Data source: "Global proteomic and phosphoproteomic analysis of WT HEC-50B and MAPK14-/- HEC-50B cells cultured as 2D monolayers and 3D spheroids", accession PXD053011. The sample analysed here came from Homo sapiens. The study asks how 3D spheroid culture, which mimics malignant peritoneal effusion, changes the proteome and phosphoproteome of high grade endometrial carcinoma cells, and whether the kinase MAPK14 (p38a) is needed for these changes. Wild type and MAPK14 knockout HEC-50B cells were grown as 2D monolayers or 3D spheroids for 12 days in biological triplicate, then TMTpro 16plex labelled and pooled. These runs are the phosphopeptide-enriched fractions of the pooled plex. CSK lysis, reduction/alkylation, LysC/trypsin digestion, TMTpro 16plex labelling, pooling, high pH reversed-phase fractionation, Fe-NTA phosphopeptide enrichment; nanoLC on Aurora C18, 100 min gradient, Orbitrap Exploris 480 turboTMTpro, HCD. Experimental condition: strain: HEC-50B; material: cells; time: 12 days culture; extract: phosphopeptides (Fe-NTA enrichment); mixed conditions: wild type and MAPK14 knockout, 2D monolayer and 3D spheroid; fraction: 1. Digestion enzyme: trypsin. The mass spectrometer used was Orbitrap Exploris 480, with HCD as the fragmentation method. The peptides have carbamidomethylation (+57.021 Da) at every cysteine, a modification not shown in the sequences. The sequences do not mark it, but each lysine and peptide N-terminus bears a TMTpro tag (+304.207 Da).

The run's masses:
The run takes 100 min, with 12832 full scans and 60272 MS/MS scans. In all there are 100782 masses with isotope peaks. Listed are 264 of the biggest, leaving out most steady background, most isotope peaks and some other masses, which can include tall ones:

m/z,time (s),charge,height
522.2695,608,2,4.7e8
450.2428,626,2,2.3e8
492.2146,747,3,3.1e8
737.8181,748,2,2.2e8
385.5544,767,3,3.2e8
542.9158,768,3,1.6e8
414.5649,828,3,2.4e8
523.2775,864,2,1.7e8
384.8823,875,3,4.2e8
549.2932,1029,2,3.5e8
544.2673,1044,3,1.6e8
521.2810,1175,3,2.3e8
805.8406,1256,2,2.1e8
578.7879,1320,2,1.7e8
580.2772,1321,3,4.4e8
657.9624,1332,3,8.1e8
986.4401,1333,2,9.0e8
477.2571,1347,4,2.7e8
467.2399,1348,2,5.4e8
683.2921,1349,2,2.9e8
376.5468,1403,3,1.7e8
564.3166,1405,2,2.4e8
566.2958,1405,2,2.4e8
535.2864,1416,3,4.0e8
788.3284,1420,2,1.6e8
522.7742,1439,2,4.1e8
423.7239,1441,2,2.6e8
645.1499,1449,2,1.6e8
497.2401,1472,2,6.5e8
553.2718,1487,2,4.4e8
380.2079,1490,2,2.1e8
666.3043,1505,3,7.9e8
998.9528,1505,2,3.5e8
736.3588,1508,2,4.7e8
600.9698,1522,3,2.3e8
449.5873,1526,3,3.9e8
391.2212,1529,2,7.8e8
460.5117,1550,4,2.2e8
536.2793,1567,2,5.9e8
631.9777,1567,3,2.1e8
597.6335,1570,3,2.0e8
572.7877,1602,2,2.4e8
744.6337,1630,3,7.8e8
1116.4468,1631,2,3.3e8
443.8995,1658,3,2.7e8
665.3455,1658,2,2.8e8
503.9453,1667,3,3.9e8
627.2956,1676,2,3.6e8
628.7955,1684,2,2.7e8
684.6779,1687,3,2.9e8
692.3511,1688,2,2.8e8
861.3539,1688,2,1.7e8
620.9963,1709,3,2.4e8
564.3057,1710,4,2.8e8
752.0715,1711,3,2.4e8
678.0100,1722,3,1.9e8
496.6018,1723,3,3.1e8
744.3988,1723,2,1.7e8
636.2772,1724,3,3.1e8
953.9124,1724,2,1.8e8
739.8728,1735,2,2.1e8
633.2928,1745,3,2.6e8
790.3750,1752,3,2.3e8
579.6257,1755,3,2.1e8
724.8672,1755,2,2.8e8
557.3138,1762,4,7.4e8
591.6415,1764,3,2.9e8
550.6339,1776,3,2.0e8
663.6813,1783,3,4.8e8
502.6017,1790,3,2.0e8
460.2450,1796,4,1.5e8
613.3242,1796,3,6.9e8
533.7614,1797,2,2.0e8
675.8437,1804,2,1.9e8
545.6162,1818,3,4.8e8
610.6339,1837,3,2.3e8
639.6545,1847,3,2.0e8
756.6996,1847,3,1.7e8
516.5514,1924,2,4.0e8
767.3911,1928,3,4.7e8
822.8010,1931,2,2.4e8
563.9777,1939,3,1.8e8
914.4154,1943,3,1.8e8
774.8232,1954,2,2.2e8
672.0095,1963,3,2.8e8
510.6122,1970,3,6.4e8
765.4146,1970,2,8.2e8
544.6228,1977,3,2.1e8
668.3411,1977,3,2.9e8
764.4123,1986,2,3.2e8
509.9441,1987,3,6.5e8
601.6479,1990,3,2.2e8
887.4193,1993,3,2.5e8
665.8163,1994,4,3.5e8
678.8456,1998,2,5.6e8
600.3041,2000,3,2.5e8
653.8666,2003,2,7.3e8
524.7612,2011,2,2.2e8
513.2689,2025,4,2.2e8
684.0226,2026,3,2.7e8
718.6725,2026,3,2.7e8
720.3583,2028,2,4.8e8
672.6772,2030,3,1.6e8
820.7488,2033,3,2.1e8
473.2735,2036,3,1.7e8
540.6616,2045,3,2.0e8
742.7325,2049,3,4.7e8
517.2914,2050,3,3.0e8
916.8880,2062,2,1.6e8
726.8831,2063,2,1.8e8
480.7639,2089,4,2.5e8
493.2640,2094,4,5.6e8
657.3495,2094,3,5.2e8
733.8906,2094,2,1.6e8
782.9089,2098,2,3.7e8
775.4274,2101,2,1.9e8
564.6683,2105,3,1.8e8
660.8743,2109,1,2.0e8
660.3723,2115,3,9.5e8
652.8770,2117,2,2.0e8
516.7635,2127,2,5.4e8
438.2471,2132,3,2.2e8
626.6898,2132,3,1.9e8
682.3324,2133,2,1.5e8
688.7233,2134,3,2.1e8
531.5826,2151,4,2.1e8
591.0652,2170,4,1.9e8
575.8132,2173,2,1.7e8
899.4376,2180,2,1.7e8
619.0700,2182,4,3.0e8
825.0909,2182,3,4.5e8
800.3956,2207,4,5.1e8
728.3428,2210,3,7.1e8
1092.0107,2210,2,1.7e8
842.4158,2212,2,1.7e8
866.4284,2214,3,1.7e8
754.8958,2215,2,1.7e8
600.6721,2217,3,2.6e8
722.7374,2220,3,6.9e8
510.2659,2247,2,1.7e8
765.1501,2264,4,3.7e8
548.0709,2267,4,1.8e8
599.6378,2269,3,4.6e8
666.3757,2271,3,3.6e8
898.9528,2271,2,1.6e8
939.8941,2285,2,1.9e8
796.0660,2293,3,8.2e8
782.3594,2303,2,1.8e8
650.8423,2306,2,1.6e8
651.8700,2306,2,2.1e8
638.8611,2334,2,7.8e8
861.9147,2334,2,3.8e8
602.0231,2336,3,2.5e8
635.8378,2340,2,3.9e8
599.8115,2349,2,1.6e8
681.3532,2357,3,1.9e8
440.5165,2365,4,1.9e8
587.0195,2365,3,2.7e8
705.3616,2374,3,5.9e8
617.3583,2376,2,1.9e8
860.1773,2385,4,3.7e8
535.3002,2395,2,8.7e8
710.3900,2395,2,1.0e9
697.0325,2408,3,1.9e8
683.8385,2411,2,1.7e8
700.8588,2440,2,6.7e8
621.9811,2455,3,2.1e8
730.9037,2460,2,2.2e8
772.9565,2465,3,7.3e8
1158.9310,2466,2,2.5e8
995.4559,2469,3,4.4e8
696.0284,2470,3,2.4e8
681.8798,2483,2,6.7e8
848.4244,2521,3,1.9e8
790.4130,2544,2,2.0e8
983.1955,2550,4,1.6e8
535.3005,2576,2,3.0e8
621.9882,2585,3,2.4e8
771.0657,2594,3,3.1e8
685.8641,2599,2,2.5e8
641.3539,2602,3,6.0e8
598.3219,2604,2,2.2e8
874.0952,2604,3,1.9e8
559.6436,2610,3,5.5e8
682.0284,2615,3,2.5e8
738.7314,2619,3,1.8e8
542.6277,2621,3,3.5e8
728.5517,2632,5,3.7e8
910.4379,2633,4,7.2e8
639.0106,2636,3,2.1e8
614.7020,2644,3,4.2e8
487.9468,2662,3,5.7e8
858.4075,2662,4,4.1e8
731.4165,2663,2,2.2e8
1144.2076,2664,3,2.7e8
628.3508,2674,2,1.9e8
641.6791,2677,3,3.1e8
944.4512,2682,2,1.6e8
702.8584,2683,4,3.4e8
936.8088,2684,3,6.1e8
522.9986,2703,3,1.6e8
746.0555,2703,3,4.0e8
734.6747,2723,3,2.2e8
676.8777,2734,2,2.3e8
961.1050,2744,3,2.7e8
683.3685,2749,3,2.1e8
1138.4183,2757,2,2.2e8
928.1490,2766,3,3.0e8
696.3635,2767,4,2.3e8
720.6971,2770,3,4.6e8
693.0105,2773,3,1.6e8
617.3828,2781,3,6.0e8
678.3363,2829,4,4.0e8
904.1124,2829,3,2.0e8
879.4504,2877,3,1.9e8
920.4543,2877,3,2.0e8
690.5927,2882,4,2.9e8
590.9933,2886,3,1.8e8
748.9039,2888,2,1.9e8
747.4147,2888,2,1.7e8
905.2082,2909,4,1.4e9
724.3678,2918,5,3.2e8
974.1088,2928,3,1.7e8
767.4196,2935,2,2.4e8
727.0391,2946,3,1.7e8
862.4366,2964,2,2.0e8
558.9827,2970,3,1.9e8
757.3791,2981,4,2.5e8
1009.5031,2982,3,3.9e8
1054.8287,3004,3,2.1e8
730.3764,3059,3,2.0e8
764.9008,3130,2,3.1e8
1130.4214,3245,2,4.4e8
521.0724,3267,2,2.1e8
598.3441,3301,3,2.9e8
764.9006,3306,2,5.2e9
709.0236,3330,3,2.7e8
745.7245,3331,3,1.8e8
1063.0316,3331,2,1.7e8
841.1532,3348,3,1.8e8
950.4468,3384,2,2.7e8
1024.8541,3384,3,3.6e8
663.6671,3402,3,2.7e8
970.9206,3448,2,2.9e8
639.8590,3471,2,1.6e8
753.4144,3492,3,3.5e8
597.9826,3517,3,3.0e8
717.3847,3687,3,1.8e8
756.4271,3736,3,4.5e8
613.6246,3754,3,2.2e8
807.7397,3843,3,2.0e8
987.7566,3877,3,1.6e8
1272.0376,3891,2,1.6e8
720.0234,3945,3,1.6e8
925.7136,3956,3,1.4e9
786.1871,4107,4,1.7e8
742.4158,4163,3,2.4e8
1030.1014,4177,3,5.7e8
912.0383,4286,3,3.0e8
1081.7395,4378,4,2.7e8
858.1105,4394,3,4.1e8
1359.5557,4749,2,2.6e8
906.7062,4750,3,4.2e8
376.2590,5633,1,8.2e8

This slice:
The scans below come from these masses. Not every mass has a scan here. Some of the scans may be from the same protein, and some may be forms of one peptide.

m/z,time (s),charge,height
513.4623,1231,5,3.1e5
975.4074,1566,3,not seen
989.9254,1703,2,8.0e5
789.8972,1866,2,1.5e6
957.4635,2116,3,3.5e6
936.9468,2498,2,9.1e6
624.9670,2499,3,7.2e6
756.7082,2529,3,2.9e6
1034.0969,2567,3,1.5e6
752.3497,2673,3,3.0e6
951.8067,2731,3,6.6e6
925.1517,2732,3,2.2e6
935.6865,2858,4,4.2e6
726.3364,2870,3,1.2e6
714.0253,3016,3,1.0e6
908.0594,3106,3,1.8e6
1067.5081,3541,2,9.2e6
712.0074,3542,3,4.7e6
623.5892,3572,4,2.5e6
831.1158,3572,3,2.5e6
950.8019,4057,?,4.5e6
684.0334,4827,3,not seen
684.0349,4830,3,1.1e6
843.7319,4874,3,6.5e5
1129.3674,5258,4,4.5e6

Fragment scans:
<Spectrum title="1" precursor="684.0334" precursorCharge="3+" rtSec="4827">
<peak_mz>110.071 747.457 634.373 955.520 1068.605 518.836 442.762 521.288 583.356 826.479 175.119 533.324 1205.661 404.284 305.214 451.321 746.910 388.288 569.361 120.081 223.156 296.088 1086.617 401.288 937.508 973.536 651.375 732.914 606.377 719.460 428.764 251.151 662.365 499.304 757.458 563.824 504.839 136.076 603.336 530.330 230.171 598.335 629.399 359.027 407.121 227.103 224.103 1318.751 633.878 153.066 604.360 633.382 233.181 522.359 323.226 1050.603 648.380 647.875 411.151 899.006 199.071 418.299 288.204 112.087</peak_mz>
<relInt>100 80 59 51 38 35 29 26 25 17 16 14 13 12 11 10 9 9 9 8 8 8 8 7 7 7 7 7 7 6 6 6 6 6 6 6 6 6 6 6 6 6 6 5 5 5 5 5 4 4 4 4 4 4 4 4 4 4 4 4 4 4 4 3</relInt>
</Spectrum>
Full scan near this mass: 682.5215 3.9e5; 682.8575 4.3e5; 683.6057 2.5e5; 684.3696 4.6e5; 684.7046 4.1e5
Fragment ions:
- y1 +R, 175.119
- y2 +L, 288.204
- y3 +L, 401.288
- y4 +E, 530.330
- y5 +V, 629.399
- y6 +Q, 757.458
- b2 +SE, 521.288
- b3 +L, 634.373
- b4 +L, 747.457
- b5²⁺ +H, 442.762
- b6²⁺ +I, 499.304
- b7²⁺ +E, 563.824
- y7-H3PO4, 826.479
- y8-H3PO4, 955.520
- y9-H3PO4, 1068.605
- y10-H3PO4, 1205.661
- y10-H3PO4²⁺, 603.336
- y11-H3PO4, 1318.751
- b8-H3PO4²⁺, 598.335
- b9-H3PO4²⁺, 662.365
- a3, 606.377
- a4, 719.460
- parent-H3PO4³⁺, 651.375
- int(LH-CO), 223.156
- int(LH), 251.151
- imm(H), 110.071
- imm(R-NH3), 112.087
- whole tag, 305.214
Proposed peptides: {"SELLHIES(ph)QVELLR": "secure, 99%"}
Source protein: Methionine synthase reductase (MTRR, Q9UBK8)

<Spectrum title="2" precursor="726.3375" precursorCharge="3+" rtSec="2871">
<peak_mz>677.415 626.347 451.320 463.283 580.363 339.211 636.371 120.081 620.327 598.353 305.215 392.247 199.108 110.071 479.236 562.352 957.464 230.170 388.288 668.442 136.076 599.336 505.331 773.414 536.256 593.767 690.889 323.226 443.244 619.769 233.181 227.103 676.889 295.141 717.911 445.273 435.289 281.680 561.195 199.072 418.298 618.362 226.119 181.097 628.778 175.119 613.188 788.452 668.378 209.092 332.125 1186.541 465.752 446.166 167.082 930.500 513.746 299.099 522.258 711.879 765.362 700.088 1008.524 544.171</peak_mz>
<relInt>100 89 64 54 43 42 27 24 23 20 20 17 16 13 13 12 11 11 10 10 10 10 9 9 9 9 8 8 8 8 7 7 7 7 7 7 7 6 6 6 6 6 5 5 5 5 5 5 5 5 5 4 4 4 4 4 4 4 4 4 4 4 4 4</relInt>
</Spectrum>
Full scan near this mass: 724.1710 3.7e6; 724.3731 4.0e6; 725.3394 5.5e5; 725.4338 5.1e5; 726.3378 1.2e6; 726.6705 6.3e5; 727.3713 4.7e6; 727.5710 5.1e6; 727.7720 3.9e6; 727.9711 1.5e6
Fragment ions:
- y1 +K, 451.320
- y2 +E, 580.363
- y3 +P, 677.415
- y3²⁺, 339.211
- y6 +DSE, 1008.524
- b1 +S, 392.247
- b2 +A, 463.283
- b3 +Y, 626.347
- b4 +F, 773.414
- y2-H2O, 562.352
- y2-H2O²⁺, 281.680
- y4-H2O, 788.452
- b2-H2O, 445.273
- b6-H3PO4, 957.464
- b8-H3PO4, 1186.541
- a2, 435.289
- a3, 598.353
- int(EP-CO), 199.108
- int(EP-H2O), 209.092
- int(EP), 227.103
- imm(F), 120.081
- imm(Y), 136.076
- whole tag, 305.215
Proposed peptides: {"SAYFS(ph)DNDSEPEK": "secure, 99%"}
Source protein: Serine/threonine-protein kinase LMTK2 (LMTK2, Q8IWU2)

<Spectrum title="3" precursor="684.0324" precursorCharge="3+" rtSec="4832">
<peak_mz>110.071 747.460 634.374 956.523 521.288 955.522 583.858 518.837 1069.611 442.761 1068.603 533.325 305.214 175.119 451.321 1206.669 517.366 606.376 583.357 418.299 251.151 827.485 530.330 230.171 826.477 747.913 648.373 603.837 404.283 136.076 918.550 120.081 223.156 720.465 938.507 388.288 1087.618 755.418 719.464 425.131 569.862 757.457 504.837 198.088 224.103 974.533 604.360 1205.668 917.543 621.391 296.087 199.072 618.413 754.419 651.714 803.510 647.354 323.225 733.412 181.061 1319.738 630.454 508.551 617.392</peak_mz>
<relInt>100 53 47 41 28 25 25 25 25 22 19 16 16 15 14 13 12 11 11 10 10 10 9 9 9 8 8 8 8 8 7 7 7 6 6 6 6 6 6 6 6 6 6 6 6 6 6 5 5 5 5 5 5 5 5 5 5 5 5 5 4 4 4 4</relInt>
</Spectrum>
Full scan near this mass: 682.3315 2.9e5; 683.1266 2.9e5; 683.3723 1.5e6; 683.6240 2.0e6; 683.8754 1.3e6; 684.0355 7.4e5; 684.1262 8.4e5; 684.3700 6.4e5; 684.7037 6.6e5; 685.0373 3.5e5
Same precursor as scan 1 and at about the same time. The peaks in common include scan 1's b2, b3, b4, b5²⁺, y1, y4 and y6.
Fragment ions:
- y1 +R, 175.119
- y4 +ELL, 530.330
- y6 +QV, 757.457
- b2 +SE, 521.288
- b3 +L, 634.374
- b4 +L, 747.460
- b5²⁺ +H, 442.761
- y7-H3PO4, 826.477
- y8-H3PO4, 955.522
- y9-H3PO4, 1068.603
- y10-H3PO4, 1205.668
- a3, 606.376
- a4, 719.464
- int(LH-CO), 223.156
- int(LH), 251.151
- imm(H), 110.071
- whole tag, 305.214
- y9-H3PO4 iso1, 1069.611
Proposed peptides: {"SELLHIES(ph)QVELLR": "secure, 99%"}
Source protein: Methionine synthase reductase (MTRR, Q9UBK8)

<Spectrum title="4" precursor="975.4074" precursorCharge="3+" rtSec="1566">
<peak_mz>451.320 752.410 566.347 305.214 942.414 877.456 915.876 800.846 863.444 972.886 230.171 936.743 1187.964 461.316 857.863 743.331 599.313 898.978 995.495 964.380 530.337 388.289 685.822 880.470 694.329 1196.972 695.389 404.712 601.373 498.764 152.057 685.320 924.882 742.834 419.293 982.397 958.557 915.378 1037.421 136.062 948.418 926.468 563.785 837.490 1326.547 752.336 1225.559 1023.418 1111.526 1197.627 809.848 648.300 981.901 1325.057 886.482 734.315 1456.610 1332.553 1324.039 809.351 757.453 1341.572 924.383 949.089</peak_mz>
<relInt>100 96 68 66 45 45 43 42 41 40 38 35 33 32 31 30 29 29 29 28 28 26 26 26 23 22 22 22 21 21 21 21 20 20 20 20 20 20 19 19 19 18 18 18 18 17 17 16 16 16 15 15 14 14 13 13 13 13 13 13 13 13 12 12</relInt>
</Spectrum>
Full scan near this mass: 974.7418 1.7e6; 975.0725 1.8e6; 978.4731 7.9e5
Fragment ions:
- y1 +K, 451.320
- y2 +D, 566.347
- y3 +E, 695.389
- y4 +G, 752.410
- y5 +Q, 880.470
- y6 +D, 995.495
- y8 +DD, 1225.559
- b1 +R, 461.316
- b9²⁺, 734.315
- y5-NH3, 863.444
- b2-H3PO4, 530.337
- b3-H3PO4, 601.373
- b5-NH3, 948.418
- b6-H3PO4²⁺, 498.764
- b9-H3PO4²⁺, 685.320
- b10-H3PO4²⁺, 742.834
- b12-H3PO4²⁺, 857.863
- b13-H3PO4²⁺, 915.378
- b14-H3PO4²⁺, 972.886
- whole tag, 305.214
- b9-H3PO4²⁺ iso1, 685.822
- b10-H3PO4²⁺ iso1, 743.331
- b13-H3PO4²⁺ iso1, 915.876
Proposed peptides: {"RS(ph)AHEEEEDDDDDDQGEDK picked at isotope +2": "secure, 99%"}
Source protein: Protein FAM171A1 (FAM171A1, Q5VUB5)

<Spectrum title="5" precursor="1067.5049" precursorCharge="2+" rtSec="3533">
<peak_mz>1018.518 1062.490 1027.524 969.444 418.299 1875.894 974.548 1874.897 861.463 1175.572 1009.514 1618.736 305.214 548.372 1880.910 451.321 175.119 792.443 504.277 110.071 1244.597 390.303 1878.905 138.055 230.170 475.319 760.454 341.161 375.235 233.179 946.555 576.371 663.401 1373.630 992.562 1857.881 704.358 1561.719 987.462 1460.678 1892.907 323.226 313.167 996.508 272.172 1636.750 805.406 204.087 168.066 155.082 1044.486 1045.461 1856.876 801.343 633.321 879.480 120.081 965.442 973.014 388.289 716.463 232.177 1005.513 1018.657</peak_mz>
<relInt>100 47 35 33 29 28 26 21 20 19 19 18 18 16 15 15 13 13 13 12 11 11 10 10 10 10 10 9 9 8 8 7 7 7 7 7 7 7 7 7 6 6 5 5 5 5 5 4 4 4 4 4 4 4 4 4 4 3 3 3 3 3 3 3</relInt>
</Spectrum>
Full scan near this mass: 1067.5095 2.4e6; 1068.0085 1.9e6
Fragment ions:
- y1 +R, 175.119
- y3 +LS, 375.235
- y4 +E, 504.277
- y5 +E, 633.321
- y6 +A, 704.358
- y7 +T, 805.406
- y8 +C, 965.442
- y9 +P, 1062.490
- y10 +L, 1175.572
- b1 +L, 418.299
- b2 +G, 475.319
- b3 +T, 576.371
- b4 +S, 663.401
- b5 +E, 792.443
- y9-H2O, 1044.486
- y9-NH3, 1045.461
- y11-H3PO4, 1244.597
- y12-H3PO4, 1373.630
- y13-H3PO4, 1460.678
- y14-H3PO4, 1561.719
- y15-H3PO4, 1618.736
- b6-H3PO4, 861.463
- b7-H3PO4, 974.548
- a1, 390.303
- a3, 548.372
- parent-H3PO4²⁺, 1018.518
- whole tag, 305.214
Proposed peptides: {"LGTSES(ph)LPCTAEELSR": "secure, 99%"}
Source protein: Serine/threonine-protein kinase D2 (PRKD2, Q9BZL6)

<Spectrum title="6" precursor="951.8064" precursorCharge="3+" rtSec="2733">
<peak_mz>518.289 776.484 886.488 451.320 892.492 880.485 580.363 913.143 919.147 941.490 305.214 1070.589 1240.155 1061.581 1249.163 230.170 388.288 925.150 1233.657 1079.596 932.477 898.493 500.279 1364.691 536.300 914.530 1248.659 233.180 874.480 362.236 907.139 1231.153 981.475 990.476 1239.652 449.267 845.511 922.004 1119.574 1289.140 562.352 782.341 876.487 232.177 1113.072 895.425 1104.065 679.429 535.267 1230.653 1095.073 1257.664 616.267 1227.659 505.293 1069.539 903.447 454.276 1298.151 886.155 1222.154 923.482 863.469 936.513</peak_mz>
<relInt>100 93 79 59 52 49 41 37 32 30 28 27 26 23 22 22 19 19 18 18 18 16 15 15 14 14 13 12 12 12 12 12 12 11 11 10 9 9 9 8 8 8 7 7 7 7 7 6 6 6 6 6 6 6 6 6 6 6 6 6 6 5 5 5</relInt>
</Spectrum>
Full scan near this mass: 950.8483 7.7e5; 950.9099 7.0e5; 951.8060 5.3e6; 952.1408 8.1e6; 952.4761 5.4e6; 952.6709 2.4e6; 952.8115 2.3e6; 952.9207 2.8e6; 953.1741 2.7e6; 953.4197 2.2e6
Fragment ions:
- y1 +K, 451.320
- y2 +E, 580.363
- y3 +V, 679.429
- y4 +P, 776.484
- y18²⁺, 1119.574
- b1 +G, 362.236
- b2 +S, 449.267
- b3 +S(ph), 616.267
- b7, 1069.539
- b7²⁺, 535.267
- y2-H2O, 562.352
- y5-H3PO4, 845.511
- y15-H3PO4²⁺, 922.004
- y18-H3PO4²⁺, 1070.589
- b3-H3PO4, 518.289
- b5-H2O, 782.341
- b6-H2O, 895.425
- b15-H3PO4²⁺, 863.469
- b15-H2O²⁺, 903.447
- b17-H3PO4²⁺, 990.476
- parent-H3PO4³⁺, 919.147
- int(PSIR), 454.276
- whole tag, 305.214
Proposed peptides: {"GSS(ph)PSIRPIQGSQGSSS(ph)PVEK": "uncertain, 55%", "GSS(ph)PSIRPIQGSQGS(ph)SSPVEK": "outside chance, 20%", "GSS(ph)PSIRPIQGS(ph)QGSSSPVEK": "outside chance, 15%", "GSS(ph)PSIRPIQGSQGSS(ph)SPVEK": "outside chance, 5%"}
The doubt is over which residue is modified.
Source protein: Ubiquitin carboxyl-terminal hydrolase BAP1 (BAP1, Q92560)

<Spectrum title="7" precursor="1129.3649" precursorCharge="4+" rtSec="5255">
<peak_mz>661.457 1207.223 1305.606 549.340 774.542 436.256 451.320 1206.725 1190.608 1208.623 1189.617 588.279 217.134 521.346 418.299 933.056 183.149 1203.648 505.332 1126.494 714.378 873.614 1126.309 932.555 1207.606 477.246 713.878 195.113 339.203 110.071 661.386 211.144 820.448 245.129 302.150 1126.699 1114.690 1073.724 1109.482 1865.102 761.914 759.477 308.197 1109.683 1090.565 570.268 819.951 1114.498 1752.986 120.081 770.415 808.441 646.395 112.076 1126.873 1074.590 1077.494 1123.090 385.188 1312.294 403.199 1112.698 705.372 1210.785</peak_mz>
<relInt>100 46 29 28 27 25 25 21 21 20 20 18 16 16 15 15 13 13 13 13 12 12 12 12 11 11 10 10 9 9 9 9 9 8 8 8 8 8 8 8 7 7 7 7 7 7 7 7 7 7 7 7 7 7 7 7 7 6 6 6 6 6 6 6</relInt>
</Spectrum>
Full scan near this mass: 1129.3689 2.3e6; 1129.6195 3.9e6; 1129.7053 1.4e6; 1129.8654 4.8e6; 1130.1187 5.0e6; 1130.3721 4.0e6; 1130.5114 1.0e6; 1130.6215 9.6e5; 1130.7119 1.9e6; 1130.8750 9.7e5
Fragment ions:
- y1 +K, 451.320
- y3 +PL, 661.457
- y4 +L, 774.542
- y5 +V, 873.614
- y7 +SI, 1073.724
- y8 +H, 1210.785
- y14²⁺, 932.555
- y19²⁺, 1206.725
- b1 +L, 418.299
- b2 +S, 505.332
- b7, 1077.494
- b9 +LD, 1305.606
- b4-H3PO4, 661.386
- int(PFG), 302.150
- int(PLP), 308.197
- int(QPL), 339.203
- int(PFGT), 403.199
- int(QPLP), 436.256
- int(PPLQI), 549.340
- int(PFGTGQ), 588.279
- int(PLPPLQ), 646.395
- imm(H), 110.071
- imm(F), 120.081
- y14²⁺ iso1, 933.056
- y19²⁺ iso1, 1207.223
Proposed peptides: {"LSSS(ph)FGNLDPFGTGQPLPPLQIPQQTAQHSIVLPLK": "uncertain, 45%", "LSS(ph)SFGNLDPFGTGQPLPPLQIPQQTAQHSIVLPLK": "uncertain, 40%"}
The doubt is over which residue is modified.
Source protein: Protein transport protein Sec31A (SEC31A, O94979)

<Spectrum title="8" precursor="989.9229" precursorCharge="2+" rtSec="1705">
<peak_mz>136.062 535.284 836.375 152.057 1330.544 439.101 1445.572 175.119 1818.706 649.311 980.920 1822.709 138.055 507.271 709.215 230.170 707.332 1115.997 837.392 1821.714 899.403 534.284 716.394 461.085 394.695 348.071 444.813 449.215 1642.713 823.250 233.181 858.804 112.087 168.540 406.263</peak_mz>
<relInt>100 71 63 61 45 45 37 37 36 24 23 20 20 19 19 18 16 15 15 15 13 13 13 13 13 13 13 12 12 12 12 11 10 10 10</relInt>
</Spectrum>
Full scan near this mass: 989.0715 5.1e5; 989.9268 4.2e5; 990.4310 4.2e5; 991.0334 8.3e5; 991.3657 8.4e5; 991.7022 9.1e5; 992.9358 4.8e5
Fragment ions:
- y1 +R, 175.119
- y5, 535.284
- y7 +GD, 707.332
- y8 +E, 836.375
- y12, 1330.544
- y13 +D, 1445.572
- b3 +GGD, 534.284
- b4 +D, 649.311
- b6 +YS, 899.403
- parent-H2O²⁺, 980.920
- imm(R-NH3), 112.087
Proposed peptides: {"GGDDYSEDEGDSSVSR": "probable, 90%"}
Source protein: HAUS augmin-like complex subunit 7 (HAUS7, Q99871)

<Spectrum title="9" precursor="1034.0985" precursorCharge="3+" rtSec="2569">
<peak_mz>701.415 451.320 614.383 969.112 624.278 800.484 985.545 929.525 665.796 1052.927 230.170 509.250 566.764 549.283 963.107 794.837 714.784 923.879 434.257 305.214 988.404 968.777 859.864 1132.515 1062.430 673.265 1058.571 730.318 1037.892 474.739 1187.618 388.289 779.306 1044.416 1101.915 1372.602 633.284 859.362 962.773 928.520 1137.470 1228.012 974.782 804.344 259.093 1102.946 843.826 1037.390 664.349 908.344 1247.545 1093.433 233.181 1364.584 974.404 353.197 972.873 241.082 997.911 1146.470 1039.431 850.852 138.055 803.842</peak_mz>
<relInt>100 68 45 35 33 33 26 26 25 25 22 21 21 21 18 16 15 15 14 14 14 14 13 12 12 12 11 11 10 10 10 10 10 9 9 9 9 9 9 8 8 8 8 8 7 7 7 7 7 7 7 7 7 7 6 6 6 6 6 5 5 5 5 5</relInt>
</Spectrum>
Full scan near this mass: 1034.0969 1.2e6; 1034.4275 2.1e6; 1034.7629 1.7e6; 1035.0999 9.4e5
Fragment ions:
- y1 +K, 451.320
- y2 +Y, 614.383
- y3 +S, 701.415
- y4 +V, 800.484
- y5 +E, 929.525
- y6 +E, 1058.571
- y7 +E, 1187.618
- b1 +E, 434.257
- b2 +D, 549.283
- b3²⁺ +R, 353.197
- b5²⁺ +EN, 474.739
- b8²⁺ +S(ph)DD, 673.265
- b6-H3PO4²⁺, 509.250
- b7-H3PO4, 1132.515
- b7-H3PO4²⁺, 566.764
- b8-H3PO4, 1247.545
- b8-H3PO4²⁺, 624.278
- b9-H3PO4²⁺, 714.784
- b10-H3PO4²⁺, 779.306
- b11-H3PO4²⁺, 843.826
- b12-H3PO4²⁺, 908.344
- b13-H3PO4²⁺, 972.873
- b14-H3PO4²⁺, 1037.390
- b15-H3PO4²⁺, 1101.915
- int(EE-H2O), 241.082
- int(EE), 259.093
- whole tag, 305.214
- b14-H3PO4²⁺ iso1, 1037.892
Proposed peptides: {"EDRENS(ph)DDT(ph)EEEEEEVSYK": "secure, 99%"}
Source protein: Zinc finger protein 652 (ZNF652, Q9Y2D9)

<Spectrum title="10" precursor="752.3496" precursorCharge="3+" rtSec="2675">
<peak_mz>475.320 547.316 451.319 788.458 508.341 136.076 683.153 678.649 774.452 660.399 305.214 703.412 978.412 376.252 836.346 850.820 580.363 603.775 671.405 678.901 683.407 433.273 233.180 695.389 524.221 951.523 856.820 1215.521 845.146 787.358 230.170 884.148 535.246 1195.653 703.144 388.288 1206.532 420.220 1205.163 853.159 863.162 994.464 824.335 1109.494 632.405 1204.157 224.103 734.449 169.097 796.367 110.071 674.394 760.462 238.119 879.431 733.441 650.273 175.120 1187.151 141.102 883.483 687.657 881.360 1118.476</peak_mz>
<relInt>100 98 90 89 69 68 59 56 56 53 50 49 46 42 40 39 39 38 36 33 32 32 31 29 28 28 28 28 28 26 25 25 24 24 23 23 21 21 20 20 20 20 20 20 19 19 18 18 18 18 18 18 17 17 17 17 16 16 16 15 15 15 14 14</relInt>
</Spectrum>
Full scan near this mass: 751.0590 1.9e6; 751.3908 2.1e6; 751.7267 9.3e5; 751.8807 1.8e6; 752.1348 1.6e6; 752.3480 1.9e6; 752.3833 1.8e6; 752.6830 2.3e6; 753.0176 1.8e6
Fragment ions:
- y1 +K, 451.319
- y2 +E, 580.363
- y3 +D, 695.389
- b1 +Q, 433.273
- b2 +N, 547.316
- b3 +L, 660.399
- b4 +Q, 788.458
- b5 +Y, 951.523
- y5-H3PO4, 879.431
- y6-H3PO4, 994.464
- y7-H3PO4, 1109.494
- y8-H3PO4²⁺, 603.775
- a3, 632.405
- a4, 760.462
- imm(Y), 136.076
- whole tag, 305.214
Proposed peptides: {"QNLQYPDDS(ph)DDEK": "secure, 99%"}
Source protein: Nectin-1 (NECTIN1, Q15223)

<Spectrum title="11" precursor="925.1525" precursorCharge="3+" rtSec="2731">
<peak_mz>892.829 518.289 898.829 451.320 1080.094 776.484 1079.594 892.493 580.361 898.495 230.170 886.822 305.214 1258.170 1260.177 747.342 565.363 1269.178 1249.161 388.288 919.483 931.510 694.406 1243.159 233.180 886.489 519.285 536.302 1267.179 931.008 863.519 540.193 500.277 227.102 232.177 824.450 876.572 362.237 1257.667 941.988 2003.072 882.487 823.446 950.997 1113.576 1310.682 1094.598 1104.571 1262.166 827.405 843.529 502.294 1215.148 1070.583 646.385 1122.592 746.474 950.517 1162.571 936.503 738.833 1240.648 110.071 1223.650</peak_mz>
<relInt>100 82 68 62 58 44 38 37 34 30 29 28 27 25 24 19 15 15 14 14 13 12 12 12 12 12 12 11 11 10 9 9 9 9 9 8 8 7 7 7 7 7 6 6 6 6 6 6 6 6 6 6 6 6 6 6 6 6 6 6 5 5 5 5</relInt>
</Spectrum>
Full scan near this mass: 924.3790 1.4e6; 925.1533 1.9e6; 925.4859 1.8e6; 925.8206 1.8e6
Fragment ions:
- y1 +K, 451.320
- y2 +E, 580.361
- y4 +PV, 776.484
- y5 +S, 863.519
- y8 +GSS, 1094.598
- y15²⁺, 931.008
- y18²⁺ +PSI, 1079.594
- b1 +G, 362.237
- y18-H2O²⁺, 1070.583
- b3-H3PO4, 518.289
- parent-H3PO4³⁺, 892.493
- parent-NH3³⁺, 919.483
- whole tag, 305.214
- parent-H3PO4³⁺ iso1, 892.829
- y15²⁺ iso1, 931.510
- y18²⁺ iso1, 1080.094
Proposed peptides: {"GSS(ph)PSIRPIQGSQGSSSPVEK": "favoured, 65%", "GSSPS(ph)IRPIQGSQGSSSPVEK": "outside chance, 20%", "other": "outside chance, 15%"}
The doubt is over which residue is modified.
Source protein: Ubiquitin carboxyl-terminal hydrolase BAP1 (BAP1, Q92560), if the peptide is right

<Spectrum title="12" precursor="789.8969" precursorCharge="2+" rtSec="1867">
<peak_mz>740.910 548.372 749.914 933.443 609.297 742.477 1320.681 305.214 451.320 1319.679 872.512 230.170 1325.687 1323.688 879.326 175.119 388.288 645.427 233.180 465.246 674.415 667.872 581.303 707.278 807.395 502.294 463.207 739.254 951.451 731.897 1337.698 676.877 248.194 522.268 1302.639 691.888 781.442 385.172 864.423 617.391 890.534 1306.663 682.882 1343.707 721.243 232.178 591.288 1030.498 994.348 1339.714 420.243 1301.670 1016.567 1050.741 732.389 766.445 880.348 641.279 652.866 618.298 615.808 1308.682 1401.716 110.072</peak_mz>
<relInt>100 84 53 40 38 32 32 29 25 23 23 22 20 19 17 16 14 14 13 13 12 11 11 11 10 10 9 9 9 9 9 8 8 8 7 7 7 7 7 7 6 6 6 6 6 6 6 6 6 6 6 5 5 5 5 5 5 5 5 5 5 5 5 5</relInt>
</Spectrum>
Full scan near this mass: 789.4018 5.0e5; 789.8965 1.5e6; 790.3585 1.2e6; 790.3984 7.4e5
Fragment ions:
- y1 +K, 451.320
- y2 +P, 548.372
- b1 +C, 465.246
- b2 +G, 522.268
- b3 +S, 609.297
- b5 +PT, 807.395
- b6 +G, 864.423
- y3-H3PO4, 617.391
- y4-H3PO4, 674.415
- y6-H3PO4, 872.512
- y8-H3PO4, 1016.567
- b3-H2O, 591.288
- b7-H3PO4, 933.443
- b8-H3PO4, 1030.498
- a3, 581.303
- parent-H3PO4²⁺, 740.910
- whole tag, 305.214
Proposed peptides: {"CGSPTGS(ph)PK": "secure, 99%"}
Source protein: E3 ubiquitin-protein ligase CBL-B (CBLB, Q13191)

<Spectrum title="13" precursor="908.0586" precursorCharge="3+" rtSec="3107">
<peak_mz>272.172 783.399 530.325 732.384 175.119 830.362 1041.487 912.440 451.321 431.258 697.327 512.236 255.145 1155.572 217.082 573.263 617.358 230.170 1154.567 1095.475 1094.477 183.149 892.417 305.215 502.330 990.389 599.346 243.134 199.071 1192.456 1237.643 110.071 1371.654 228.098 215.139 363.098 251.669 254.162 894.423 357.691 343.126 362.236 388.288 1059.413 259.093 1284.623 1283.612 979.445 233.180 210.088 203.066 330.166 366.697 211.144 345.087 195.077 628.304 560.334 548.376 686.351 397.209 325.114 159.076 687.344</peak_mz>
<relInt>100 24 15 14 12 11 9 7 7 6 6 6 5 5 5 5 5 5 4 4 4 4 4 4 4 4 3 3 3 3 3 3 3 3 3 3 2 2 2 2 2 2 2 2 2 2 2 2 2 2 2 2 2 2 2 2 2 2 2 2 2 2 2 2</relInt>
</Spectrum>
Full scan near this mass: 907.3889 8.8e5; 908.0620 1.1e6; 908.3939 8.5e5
Fragment ions: none
Proposed peptides: not identified

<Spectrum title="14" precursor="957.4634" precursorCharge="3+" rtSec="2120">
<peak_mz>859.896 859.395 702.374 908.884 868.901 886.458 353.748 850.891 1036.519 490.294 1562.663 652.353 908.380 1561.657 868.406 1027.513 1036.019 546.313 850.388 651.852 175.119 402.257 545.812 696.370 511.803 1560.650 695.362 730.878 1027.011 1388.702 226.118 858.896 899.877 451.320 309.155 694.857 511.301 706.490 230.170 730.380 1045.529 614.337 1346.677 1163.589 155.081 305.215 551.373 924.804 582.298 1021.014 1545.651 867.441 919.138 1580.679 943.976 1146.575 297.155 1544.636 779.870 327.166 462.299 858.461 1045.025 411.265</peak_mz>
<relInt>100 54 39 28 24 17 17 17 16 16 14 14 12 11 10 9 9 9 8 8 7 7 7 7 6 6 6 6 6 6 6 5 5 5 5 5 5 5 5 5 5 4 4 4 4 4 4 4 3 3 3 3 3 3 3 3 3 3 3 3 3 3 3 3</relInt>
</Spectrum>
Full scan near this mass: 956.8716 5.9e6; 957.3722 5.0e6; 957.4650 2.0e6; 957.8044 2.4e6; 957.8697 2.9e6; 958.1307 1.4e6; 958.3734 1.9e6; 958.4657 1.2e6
Fragment ions:
- y1 +R, 175.119
- y3 +AR, 402.257
- y5 +PD, 614.337
- b3 +GGA, 490.294
- b5 +PD, 702.374
- b7 +PS, 886.458
- y8-H3PO4, 867.441
- y11-H3PO4, 1163.589
- y11-H3PO4²⁺, 582.298
- y14-H3PO4, 1388.702
- y14-H3PO4²⁺, 694.857
- y20-H3PO4²⁺, 943.976
- y22-H3PO4²⁺, 1036.019
- a3, 462.299
- a7, 858.461
- parent-H3PO4³⁺, 924.804
- int(GAP), 226.118
- int(PAQ), 297.155
- int(PGAT), 327.166
- whole tag, 305.215
- y14-H3PO4²⁺ iso1, 695.362
- y22-H3PO4²⁺ iso1, 1036.519
Proposed peptides: {"GGAPDPSPGATATPGAPAQPSS(ph)PDARR": "favoured, 75%", "GGAPDPSPGATATPGAPAQPS(ph)SPDARR": "outside chance, 10%"}
The doubt is over which residue is modified.
Source protein: Zinc finger and BTB domain-containing protein 7A (ZBTB7A, O95365)

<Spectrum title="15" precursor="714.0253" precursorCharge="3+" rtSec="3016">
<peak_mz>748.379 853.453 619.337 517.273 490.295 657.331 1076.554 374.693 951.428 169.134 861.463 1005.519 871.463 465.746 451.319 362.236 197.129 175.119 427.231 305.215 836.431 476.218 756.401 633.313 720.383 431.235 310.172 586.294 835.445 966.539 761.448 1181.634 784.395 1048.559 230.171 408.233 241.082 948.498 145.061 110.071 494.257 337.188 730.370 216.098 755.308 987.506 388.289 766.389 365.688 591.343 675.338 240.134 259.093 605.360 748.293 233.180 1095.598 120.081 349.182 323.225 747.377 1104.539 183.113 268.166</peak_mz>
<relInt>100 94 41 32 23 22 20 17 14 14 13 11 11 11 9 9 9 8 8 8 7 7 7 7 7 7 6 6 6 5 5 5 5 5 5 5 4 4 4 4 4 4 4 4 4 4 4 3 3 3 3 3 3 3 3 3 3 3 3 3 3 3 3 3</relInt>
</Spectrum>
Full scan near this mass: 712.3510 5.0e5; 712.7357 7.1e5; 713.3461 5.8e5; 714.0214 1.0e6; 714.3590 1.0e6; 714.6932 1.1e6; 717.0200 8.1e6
Fragment ions:
- y1 +R, 175.119
- y3 +SS, 349.182
- y5 +PA, 517.273
- y7 +AS(ph), 755.308
- y9 +PV, 951.428
- y9²⁺, 476.218
- b1 +G, 362.236
- b2 +Q, 490.295
- b3 +E, 619.337
- b4 +E, 748.379
- b5 +I, 861.463
- b6 +S, 948.498
- b7 +G, 1005.519
- b8 +A, 1076.554
- y6-H3PO4, 586.294
- y7-H3PO4, 657.331
- y8-H3PO4, 756.401
- y9-H3PO4, 853.453
- y9-H3PO4²⁺, 427.231
- y10-H3PO4, 966.539
- y13-H3PO4, 1181.634
- b4-H2O, 730.370
- b7-H2O, 987.506
- a3, 591.343
- a4, 720.383
- a8, 1048.559
- int(SG), 145.061
- int(PV-CO), 169.134
- int(PV), 197.129
- int(SGA), 216.098
- int(EE-H2O), 241.082
- int(EE), 259.093
- int(PVA), 268.166
- whole tag, 305.215
Proposed peptides: {"GQEEISGALPVAS(ph)PASSR": "secure, 99%"}
Source protein: Methionine synthase reductase (MTRR, Q9UBK8)

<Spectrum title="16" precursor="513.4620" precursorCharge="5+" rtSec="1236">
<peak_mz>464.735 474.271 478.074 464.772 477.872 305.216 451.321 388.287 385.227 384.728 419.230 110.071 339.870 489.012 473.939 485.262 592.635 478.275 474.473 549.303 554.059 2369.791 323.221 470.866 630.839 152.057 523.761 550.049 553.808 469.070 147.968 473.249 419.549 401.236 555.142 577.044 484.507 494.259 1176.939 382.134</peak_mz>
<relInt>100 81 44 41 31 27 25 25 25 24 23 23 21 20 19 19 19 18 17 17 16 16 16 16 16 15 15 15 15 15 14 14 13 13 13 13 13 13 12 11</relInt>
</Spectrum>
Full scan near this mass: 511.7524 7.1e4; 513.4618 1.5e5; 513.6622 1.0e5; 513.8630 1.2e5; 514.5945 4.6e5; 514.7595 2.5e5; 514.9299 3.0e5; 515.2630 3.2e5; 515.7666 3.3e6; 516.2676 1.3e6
Fragment ions: none
Proposed peptides: no confident match

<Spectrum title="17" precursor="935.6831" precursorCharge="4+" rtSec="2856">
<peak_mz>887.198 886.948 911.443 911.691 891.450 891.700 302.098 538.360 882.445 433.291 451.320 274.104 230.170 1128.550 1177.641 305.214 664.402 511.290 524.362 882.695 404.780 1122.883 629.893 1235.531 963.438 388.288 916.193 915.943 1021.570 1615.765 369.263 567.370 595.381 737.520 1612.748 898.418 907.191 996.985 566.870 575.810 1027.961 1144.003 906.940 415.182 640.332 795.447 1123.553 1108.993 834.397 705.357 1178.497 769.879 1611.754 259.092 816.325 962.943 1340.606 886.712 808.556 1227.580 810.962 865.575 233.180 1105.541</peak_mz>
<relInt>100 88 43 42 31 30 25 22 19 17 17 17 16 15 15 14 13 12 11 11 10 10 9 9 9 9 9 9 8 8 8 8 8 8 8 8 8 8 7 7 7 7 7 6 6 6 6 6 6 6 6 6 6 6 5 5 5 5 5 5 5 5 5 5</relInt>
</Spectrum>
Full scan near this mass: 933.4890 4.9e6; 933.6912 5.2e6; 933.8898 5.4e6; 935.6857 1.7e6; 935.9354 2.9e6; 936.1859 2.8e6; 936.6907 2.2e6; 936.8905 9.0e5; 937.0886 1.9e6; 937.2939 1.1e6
Fragment ions:
- y1 +K, 451.320
- y8, 1021.570
- y8²⁺, 511.290
- y9²⁺ +E, 575.810
- y10²⁺ +E, 640.332
- y14²⁺, 898.418
- y15²⁺ +E, 962.943
- y17²⁺ +YE, 1108.993
- b1 +K, 737.520
- b1²⁺, 369.263
- b2 +A, 808.556
- b2²⁺, 404.780
- b3 +G, 865.575
- b3²⁺, 433.291
- b5²⁺ +PL, 538.360
- b6²⁺ +G, 566.870
- b7²⁺ +G, 595.381
- b8-H3PO4²⁺, 629.893
- whole tag, 305.214
- b6²⁺ iso1, 567.370
- y15²⁺ iso1, 963.438
Proposed peptides: {"KAGPLGGS(ph)S(ph)YEEEEEEEEGGGGGERK": "probable, 95%"}
Source protein: Nectin-1 (NECTIN1, Q15223)

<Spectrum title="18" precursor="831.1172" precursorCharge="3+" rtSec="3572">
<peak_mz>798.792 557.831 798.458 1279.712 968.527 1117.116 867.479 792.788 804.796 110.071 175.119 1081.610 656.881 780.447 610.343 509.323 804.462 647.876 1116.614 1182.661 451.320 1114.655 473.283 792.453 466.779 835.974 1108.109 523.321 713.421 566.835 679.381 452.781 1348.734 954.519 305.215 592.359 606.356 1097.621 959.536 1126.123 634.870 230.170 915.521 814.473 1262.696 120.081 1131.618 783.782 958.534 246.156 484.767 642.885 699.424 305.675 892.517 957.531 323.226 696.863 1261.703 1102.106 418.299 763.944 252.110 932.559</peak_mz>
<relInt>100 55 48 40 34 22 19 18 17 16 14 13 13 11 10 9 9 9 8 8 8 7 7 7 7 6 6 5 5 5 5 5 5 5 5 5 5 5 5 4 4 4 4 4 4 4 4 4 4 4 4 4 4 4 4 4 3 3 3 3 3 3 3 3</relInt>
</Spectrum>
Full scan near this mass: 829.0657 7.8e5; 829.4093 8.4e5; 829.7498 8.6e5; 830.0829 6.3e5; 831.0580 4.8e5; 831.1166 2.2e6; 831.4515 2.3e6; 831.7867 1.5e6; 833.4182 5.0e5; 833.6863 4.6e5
Fragment ions:
- y1 +R, 175.119
- y2 +A, 246.156
- y4 +NI, 473.283
- y5 +H, 610.343
- y5²⁺, 305.675
- y7 +GL, 780.447
- y8 +S, 867.479
- y9 +T, 968.527
- y9²⁺, 484.767
- y10 +I, 1081.610
- y11 +T, 1182.661
- y12 +P, 1279.712
- b1 +L, 418.299
- b5²⁺, 466.779
- b6²⁺ +L, 523.321
- y12-H2O, 1261.703
- y12-NH3, 1262.696
- y13-H3PO4, 1348.734
- b4-NH3, 814.473
- b5-NH3, 915.521
- b7-H3PO4, 1114.655
- b7-H3PO4²⁺, 557.831
- b8-H3PO4²⁺, 606.356
- b9-H3PO4²⁺, 656.881
- b9-H2O²⁺, 696.863
- b10-H3PO4²⁺, 713.421
- b11-H3PO4²⁺, 763.944
- b13-H3PO4²⁺, 835.974
- b14-H3PO4²⁺, 892.517
- parent-H3PO4³⁺, 798.458
- int(HN), 252.110
- imm(H), 110.071
- whole tag, 305.215
- parent-H3PO4³⁺ iso1, 798.792
Proposed peptides: {"LREQTLS(ph)PTITSGLHNIAR": "secure, 99%"}
Source protein: Protein transport protein Sec31A (SEC31A, O94979)

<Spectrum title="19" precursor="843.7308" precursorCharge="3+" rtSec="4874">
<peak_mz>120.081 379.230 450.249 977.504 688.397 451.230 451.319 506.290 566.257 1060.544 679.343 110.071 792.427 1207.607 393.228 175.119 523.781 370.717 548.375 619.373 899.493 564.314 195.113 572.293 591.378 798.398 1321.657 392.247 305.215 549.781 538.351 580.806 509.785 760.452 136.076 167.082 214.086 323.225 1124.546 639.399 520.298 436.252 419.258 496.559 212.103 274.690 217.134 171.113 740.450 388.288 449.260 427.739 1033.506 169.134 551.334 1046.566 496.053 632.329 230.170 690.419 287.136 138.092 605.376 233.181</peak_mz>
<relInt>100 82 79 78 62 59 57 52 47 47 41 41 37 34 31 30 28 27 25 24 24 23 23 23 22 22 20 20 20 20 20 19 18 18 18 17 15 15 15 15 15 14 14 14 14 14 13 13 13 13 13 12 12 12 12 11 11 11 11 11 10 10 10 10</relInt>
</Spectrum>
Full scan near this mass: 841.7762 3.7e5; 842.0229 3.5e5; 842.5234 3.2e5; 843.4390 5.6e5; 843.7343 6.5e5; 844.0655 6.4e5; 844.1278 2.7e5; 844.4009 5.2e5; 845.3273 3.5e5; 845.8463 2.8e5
Fragment ions:
- y1 +R, 175.119
- y3 +FE, 451.230
- y4 +D, 566.257
- y5 +L, 679.343
- y6 +L, 792.427
- y8 +GQ, 977.504
- y9 +M(ox), 1124.546
- b1 +S, 392.247
- b2 +N, 506.290
- b3 +I, 619.373
- y2-NH3, 287.136
- y9-CH4SO, 1060.544
- y10-CH4SO, 1207.607
- y11-CH4SO, 1321.657
- b4-H3PO4, 688.397
- b6-H3PO4, 899.493
- b7-H3PO4, 1046.566
- a3, 591.378
- imm(F), 120.081
- whole tag, 305.215
Proposed peptides: {"SNIS(ph)PNFNFM(ox)GQLLDFER": "secure, 99%"}
Source protein: Dual specificity protein phosphatase 9 (DUSP9, Q99956) (or a close relative)

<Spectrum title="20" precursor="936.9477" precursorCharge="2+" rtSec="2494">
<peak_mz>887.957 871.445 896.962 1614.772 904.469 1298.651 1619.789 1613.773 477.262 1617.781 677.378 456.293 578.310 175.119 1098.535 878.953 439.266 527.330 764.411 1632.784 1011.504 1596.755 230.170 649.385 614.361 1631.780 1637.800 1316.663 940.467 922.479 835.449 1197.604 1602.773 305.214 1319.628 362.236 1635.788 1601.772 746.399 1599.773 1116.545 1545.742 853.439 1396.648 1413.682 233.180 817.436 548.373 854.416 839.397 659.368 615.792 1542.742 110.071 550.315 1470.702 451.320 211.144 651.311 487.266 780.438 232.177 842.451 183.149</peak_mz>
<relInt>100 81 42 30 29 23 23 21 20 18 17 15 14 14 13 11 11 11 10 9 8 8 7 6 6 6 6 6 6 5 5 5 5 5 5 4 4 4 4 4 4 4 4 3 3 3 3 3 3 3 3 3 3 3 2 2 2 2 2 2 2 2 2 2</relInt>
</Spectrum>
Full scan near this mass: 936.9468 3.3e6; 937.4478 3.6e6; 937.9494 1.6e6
Fragment ions:
- y1 +R, 175.119
- y4 +PLA, 456.293
- y5 +A, 527.330
- y6 +S, 614.361
- y8 +PC, 871.445
- b1 +G, 362.236
- b2 +D, 477.262
- b3 +T, 578.310
- b4 +V, 677.378
- b5 +S, 764.411
- b6 +A, 835.449
- y4-NH3, 439.266
- y8-H2O, 853.439
- y8-NH3, 854.416
- y9-H3PO4, 940.467
- y10-H3PO4, 1011.504
- y11-H3PO4, 1098.535
- y12-H3PO4, 1197.604
- y13-H3PO4, 1298.651
- y14-H3PO4, 1413.682
- b4-H2O, 659.368
- b5-H2O, 746.399
- b6-H2O, 817.436
- b7-H3PO4, 904.469
- b11-H3PO4, 1319.628
- a3, 550.315
- a4, 649.385
- parent-H3PO4²⁺, 887.957
- int(PL-CO), 183.149
- int(PL), 211.144
- whole tag, 305.214
Proposed peptides: {"GDTVSAS(ph)PCSAPLAR": "secure, 99%"}
Source protein: Superkiller complex protein 2 (SKIC2, Q15477)

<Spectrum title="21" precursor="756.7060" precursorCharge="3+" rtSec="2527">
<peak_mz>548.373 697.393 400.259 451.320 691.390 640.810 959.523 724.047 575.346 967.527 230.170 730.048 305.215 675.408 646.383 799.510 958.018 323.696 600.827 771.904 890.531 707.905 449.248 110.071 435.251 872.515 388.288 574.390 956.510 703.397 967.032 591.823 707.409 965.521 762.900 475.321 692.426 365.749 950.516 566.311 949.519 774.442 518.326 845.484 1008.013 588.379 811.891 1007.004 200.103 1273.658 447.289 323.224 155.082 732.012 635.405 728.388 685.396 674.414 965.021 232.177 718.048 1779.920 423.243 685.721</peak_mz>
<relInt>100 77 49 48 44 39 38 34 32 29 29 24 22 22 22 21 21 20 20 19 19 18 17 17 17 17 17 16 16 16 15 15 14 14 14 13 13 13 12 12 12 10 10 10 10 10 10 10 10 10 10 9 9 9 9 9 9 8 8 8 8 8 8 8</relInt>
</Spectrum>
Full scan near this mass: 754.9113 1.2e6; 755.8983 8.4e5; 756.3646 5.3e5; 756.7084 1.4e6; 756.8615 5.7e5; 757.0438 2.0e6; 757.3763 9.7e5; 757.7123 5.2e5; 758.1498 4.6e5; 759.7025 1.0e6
Fragment ions:
- y1 +K, 451.320
- y2 +P, 548.373
- y3 +S, 635.405
- y4 +G, 692.426
- y6 +PT, 890.531
- b2 +GI, 475.321
- b3 +V, 574.390
- b4²⁺ +R, 365.749
- b5²⁺ +S(ph), 449.248
- y4-H2O, 674.414
- y6-H2O, 872.515
- y10-H3PO4, 1273.658
- b5-H3PO4, 799.510
- b5-H3PO4²⁺, 400.259
- b9-H3PO4²⁺, 640.810
- b13-H3PO4²⁺, 811.891
- parent-H3PO4³⁺, 724.047
- whole tag, 305.215
Proposed peptides: {"GIVRS(ph)PCGS(ph)PTGSPK": "secure, 99%"}
Source protein: E3 ubiquitin-protein ligase CBL-B (CBLB, Q13191)

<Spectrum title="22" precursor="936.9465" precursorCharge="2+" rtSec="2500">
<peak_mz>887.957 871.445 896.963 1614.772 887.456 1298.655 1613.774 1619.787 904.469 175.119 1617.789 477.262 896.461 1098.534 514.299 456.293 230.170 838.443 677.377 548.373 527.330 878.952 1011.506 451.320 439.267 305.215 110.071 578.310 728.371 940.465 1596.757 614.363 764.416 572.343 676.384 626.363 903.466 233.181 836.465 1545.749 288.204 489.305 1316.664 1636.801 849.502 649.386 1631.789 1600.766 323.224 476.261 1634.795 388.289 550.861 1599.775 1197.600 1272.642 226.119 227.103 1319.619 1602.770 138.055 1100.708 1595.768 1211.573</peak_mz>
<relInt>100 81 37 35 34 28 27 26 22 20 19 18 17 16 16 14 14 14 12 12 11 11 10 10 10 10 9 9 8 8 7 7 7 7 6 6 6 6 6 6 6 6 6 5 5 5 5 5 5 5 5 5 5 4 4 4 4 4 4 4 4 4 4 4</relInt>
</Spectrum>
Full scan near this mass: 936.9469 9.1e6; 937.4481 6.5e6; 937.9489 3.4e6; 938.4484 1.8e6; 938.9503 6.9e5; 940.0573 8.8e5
The same precursor as scan 20 and at about the same time. Recurring here: that scan's b3, b4, b5, y1, y4, y5, y6 and y8.
Fragment ions:
- y1 +R, 175.119
- y4 +PLA, 456.293
- y5 +A, 527.330
- y6 +S, 614.363
- y8 +PC, 871.445
- b2 +GD, 477.262
- b3 +T, 578.310
- b4 +V, 677.377
- b5 +S, 764.416
- y4-NH3, 439.267
- y9-H3PO4, 940.465
- y10-H3PO4, 1011.506
- y11-H3PO4, 1098.534
- y12-H3PO4, 1197.600
- y13-H3PO4, 1298.655
- b7-H3PO4, 904.469
- b11-H3PO4, 1319.619
- a4, 649.386
- parent-H3PO4²⁺, 887.957
- whole tag, 305.215
Proposed peptides: {"GDTVSAS(ph)PCSAPLAR": "secure, 99%"}
Source protein: Superkiller complex protein 2 (SKIC2, Q15477)

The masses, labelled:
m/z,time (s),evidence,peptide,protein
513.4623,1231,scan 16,not assigned,-
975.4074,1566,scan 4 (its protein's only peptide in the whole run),RS(ph)AHEEEEDDDDDDQGEDK picked at isotope +2,FAM171A1 (rests on one peptide)
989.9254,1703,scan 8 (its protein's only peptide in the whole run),GGDDYSEDEGDSSVSR,HAUS7 (rests on one peptide)
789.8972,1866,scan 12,CGSPTGS(ph)PK,CBLB
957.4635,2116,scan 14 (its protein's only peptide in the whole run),GGAPDPSPGATATPGAPAQPSS(ph)PDARR (site uncertain),ZBTB7A (rests on one peptide)
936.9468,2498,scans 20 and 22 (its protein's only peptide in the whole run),GDTVSAS(ph)PCSAPLAR,SKIC2 (rests on one peptide)
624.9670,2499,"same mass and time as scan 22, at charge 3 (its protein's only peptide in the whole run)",GDTVSAS(ph)PCSAPLAR,SKIC2 (rests on one peptide)
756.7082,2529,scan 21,GIVRS(ph)PCGS(ph)PTGSPK,CBLB
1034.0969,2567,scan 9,EDRENS(ph)DDT(ph)EEEEEEVSYK,ZNF652
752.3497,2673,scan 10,QNLQYPDDS(ph)DDEK,NECTIN1
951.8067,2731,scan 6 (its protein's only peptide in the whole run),GSS(ph)PSIRPIQGSQGSSS(ph)PVEK (site uncertain),BAP1 (rests on one peptide)
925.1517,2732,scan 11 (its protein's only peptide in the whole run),GSS(ph)PSIRPIQGSQGSSSPVEK (uncertain),"BAP1, if the peptide is right (rests on one peptide)"
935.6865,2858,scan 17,KAGPLGGS(ph)S(ph)YEEEEEEEEGGGGGERK,NECTIN1
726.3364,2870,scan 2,SAYFS(ph)DNDSEPEK,LMTK2
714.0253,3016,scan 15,GQEEISGALPVAS(ph)PASSR,MTRR
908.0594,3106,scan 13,not assigned,-
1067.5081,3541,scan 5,LGTSES(ph)LPCTAEELSR,PRKD2
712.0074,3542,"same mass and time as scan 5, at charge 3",LGTSES(ph)LPCTAEELSR,PRKD2
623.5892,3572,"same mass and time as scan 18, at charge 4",LREQTLS(ph)PTITSGLHNIAR,SEC31A
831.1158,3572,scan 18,LREQTLS(ph)PTITSGLHNIAR,SEC31A
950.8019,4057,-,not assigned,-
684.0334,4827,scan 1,SELLHIES(ph)QVELLR,MTRR
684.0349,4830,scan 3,SELLHIES(ph)QVELLR,MTRR
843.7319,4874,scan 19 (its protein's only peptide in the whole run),SNIS(ph)PNFNFM(ox)GQLLDFER,DUSP9 (or a close relative) (rests on one peptide)
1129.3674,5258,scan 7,LSSS(ph)FGNLDPFGTGQPLPPLQIPQQTAQHSIVLPLK (site uncertain),SEC31A

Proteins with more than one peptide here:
- Scans 1, 3 and 15: 2 peptides of Methionine synthase reductase (MTRR, Q9UBK8). These scans cover residues 159-176 and 182-195 of its 698 residues.
- Scans 7 and 18: 2 peptides of Protein transport protein Sec31A (SEC31A, O94979). These scans cover residues 349-384 and 1157-1175 of its 1220 residues.
- Scans 10 and 17: 2 peptides of Nectin-1 (NECTIN1, Q15223). These scans cover residues 414-452 of its 517 residues.
- Scans 12 and 21: 2 peptides of E3 ubiquitin-protein ligase CBL-B (CBLB, Q13191). These scans cover residues 517-531 of its 982 residues.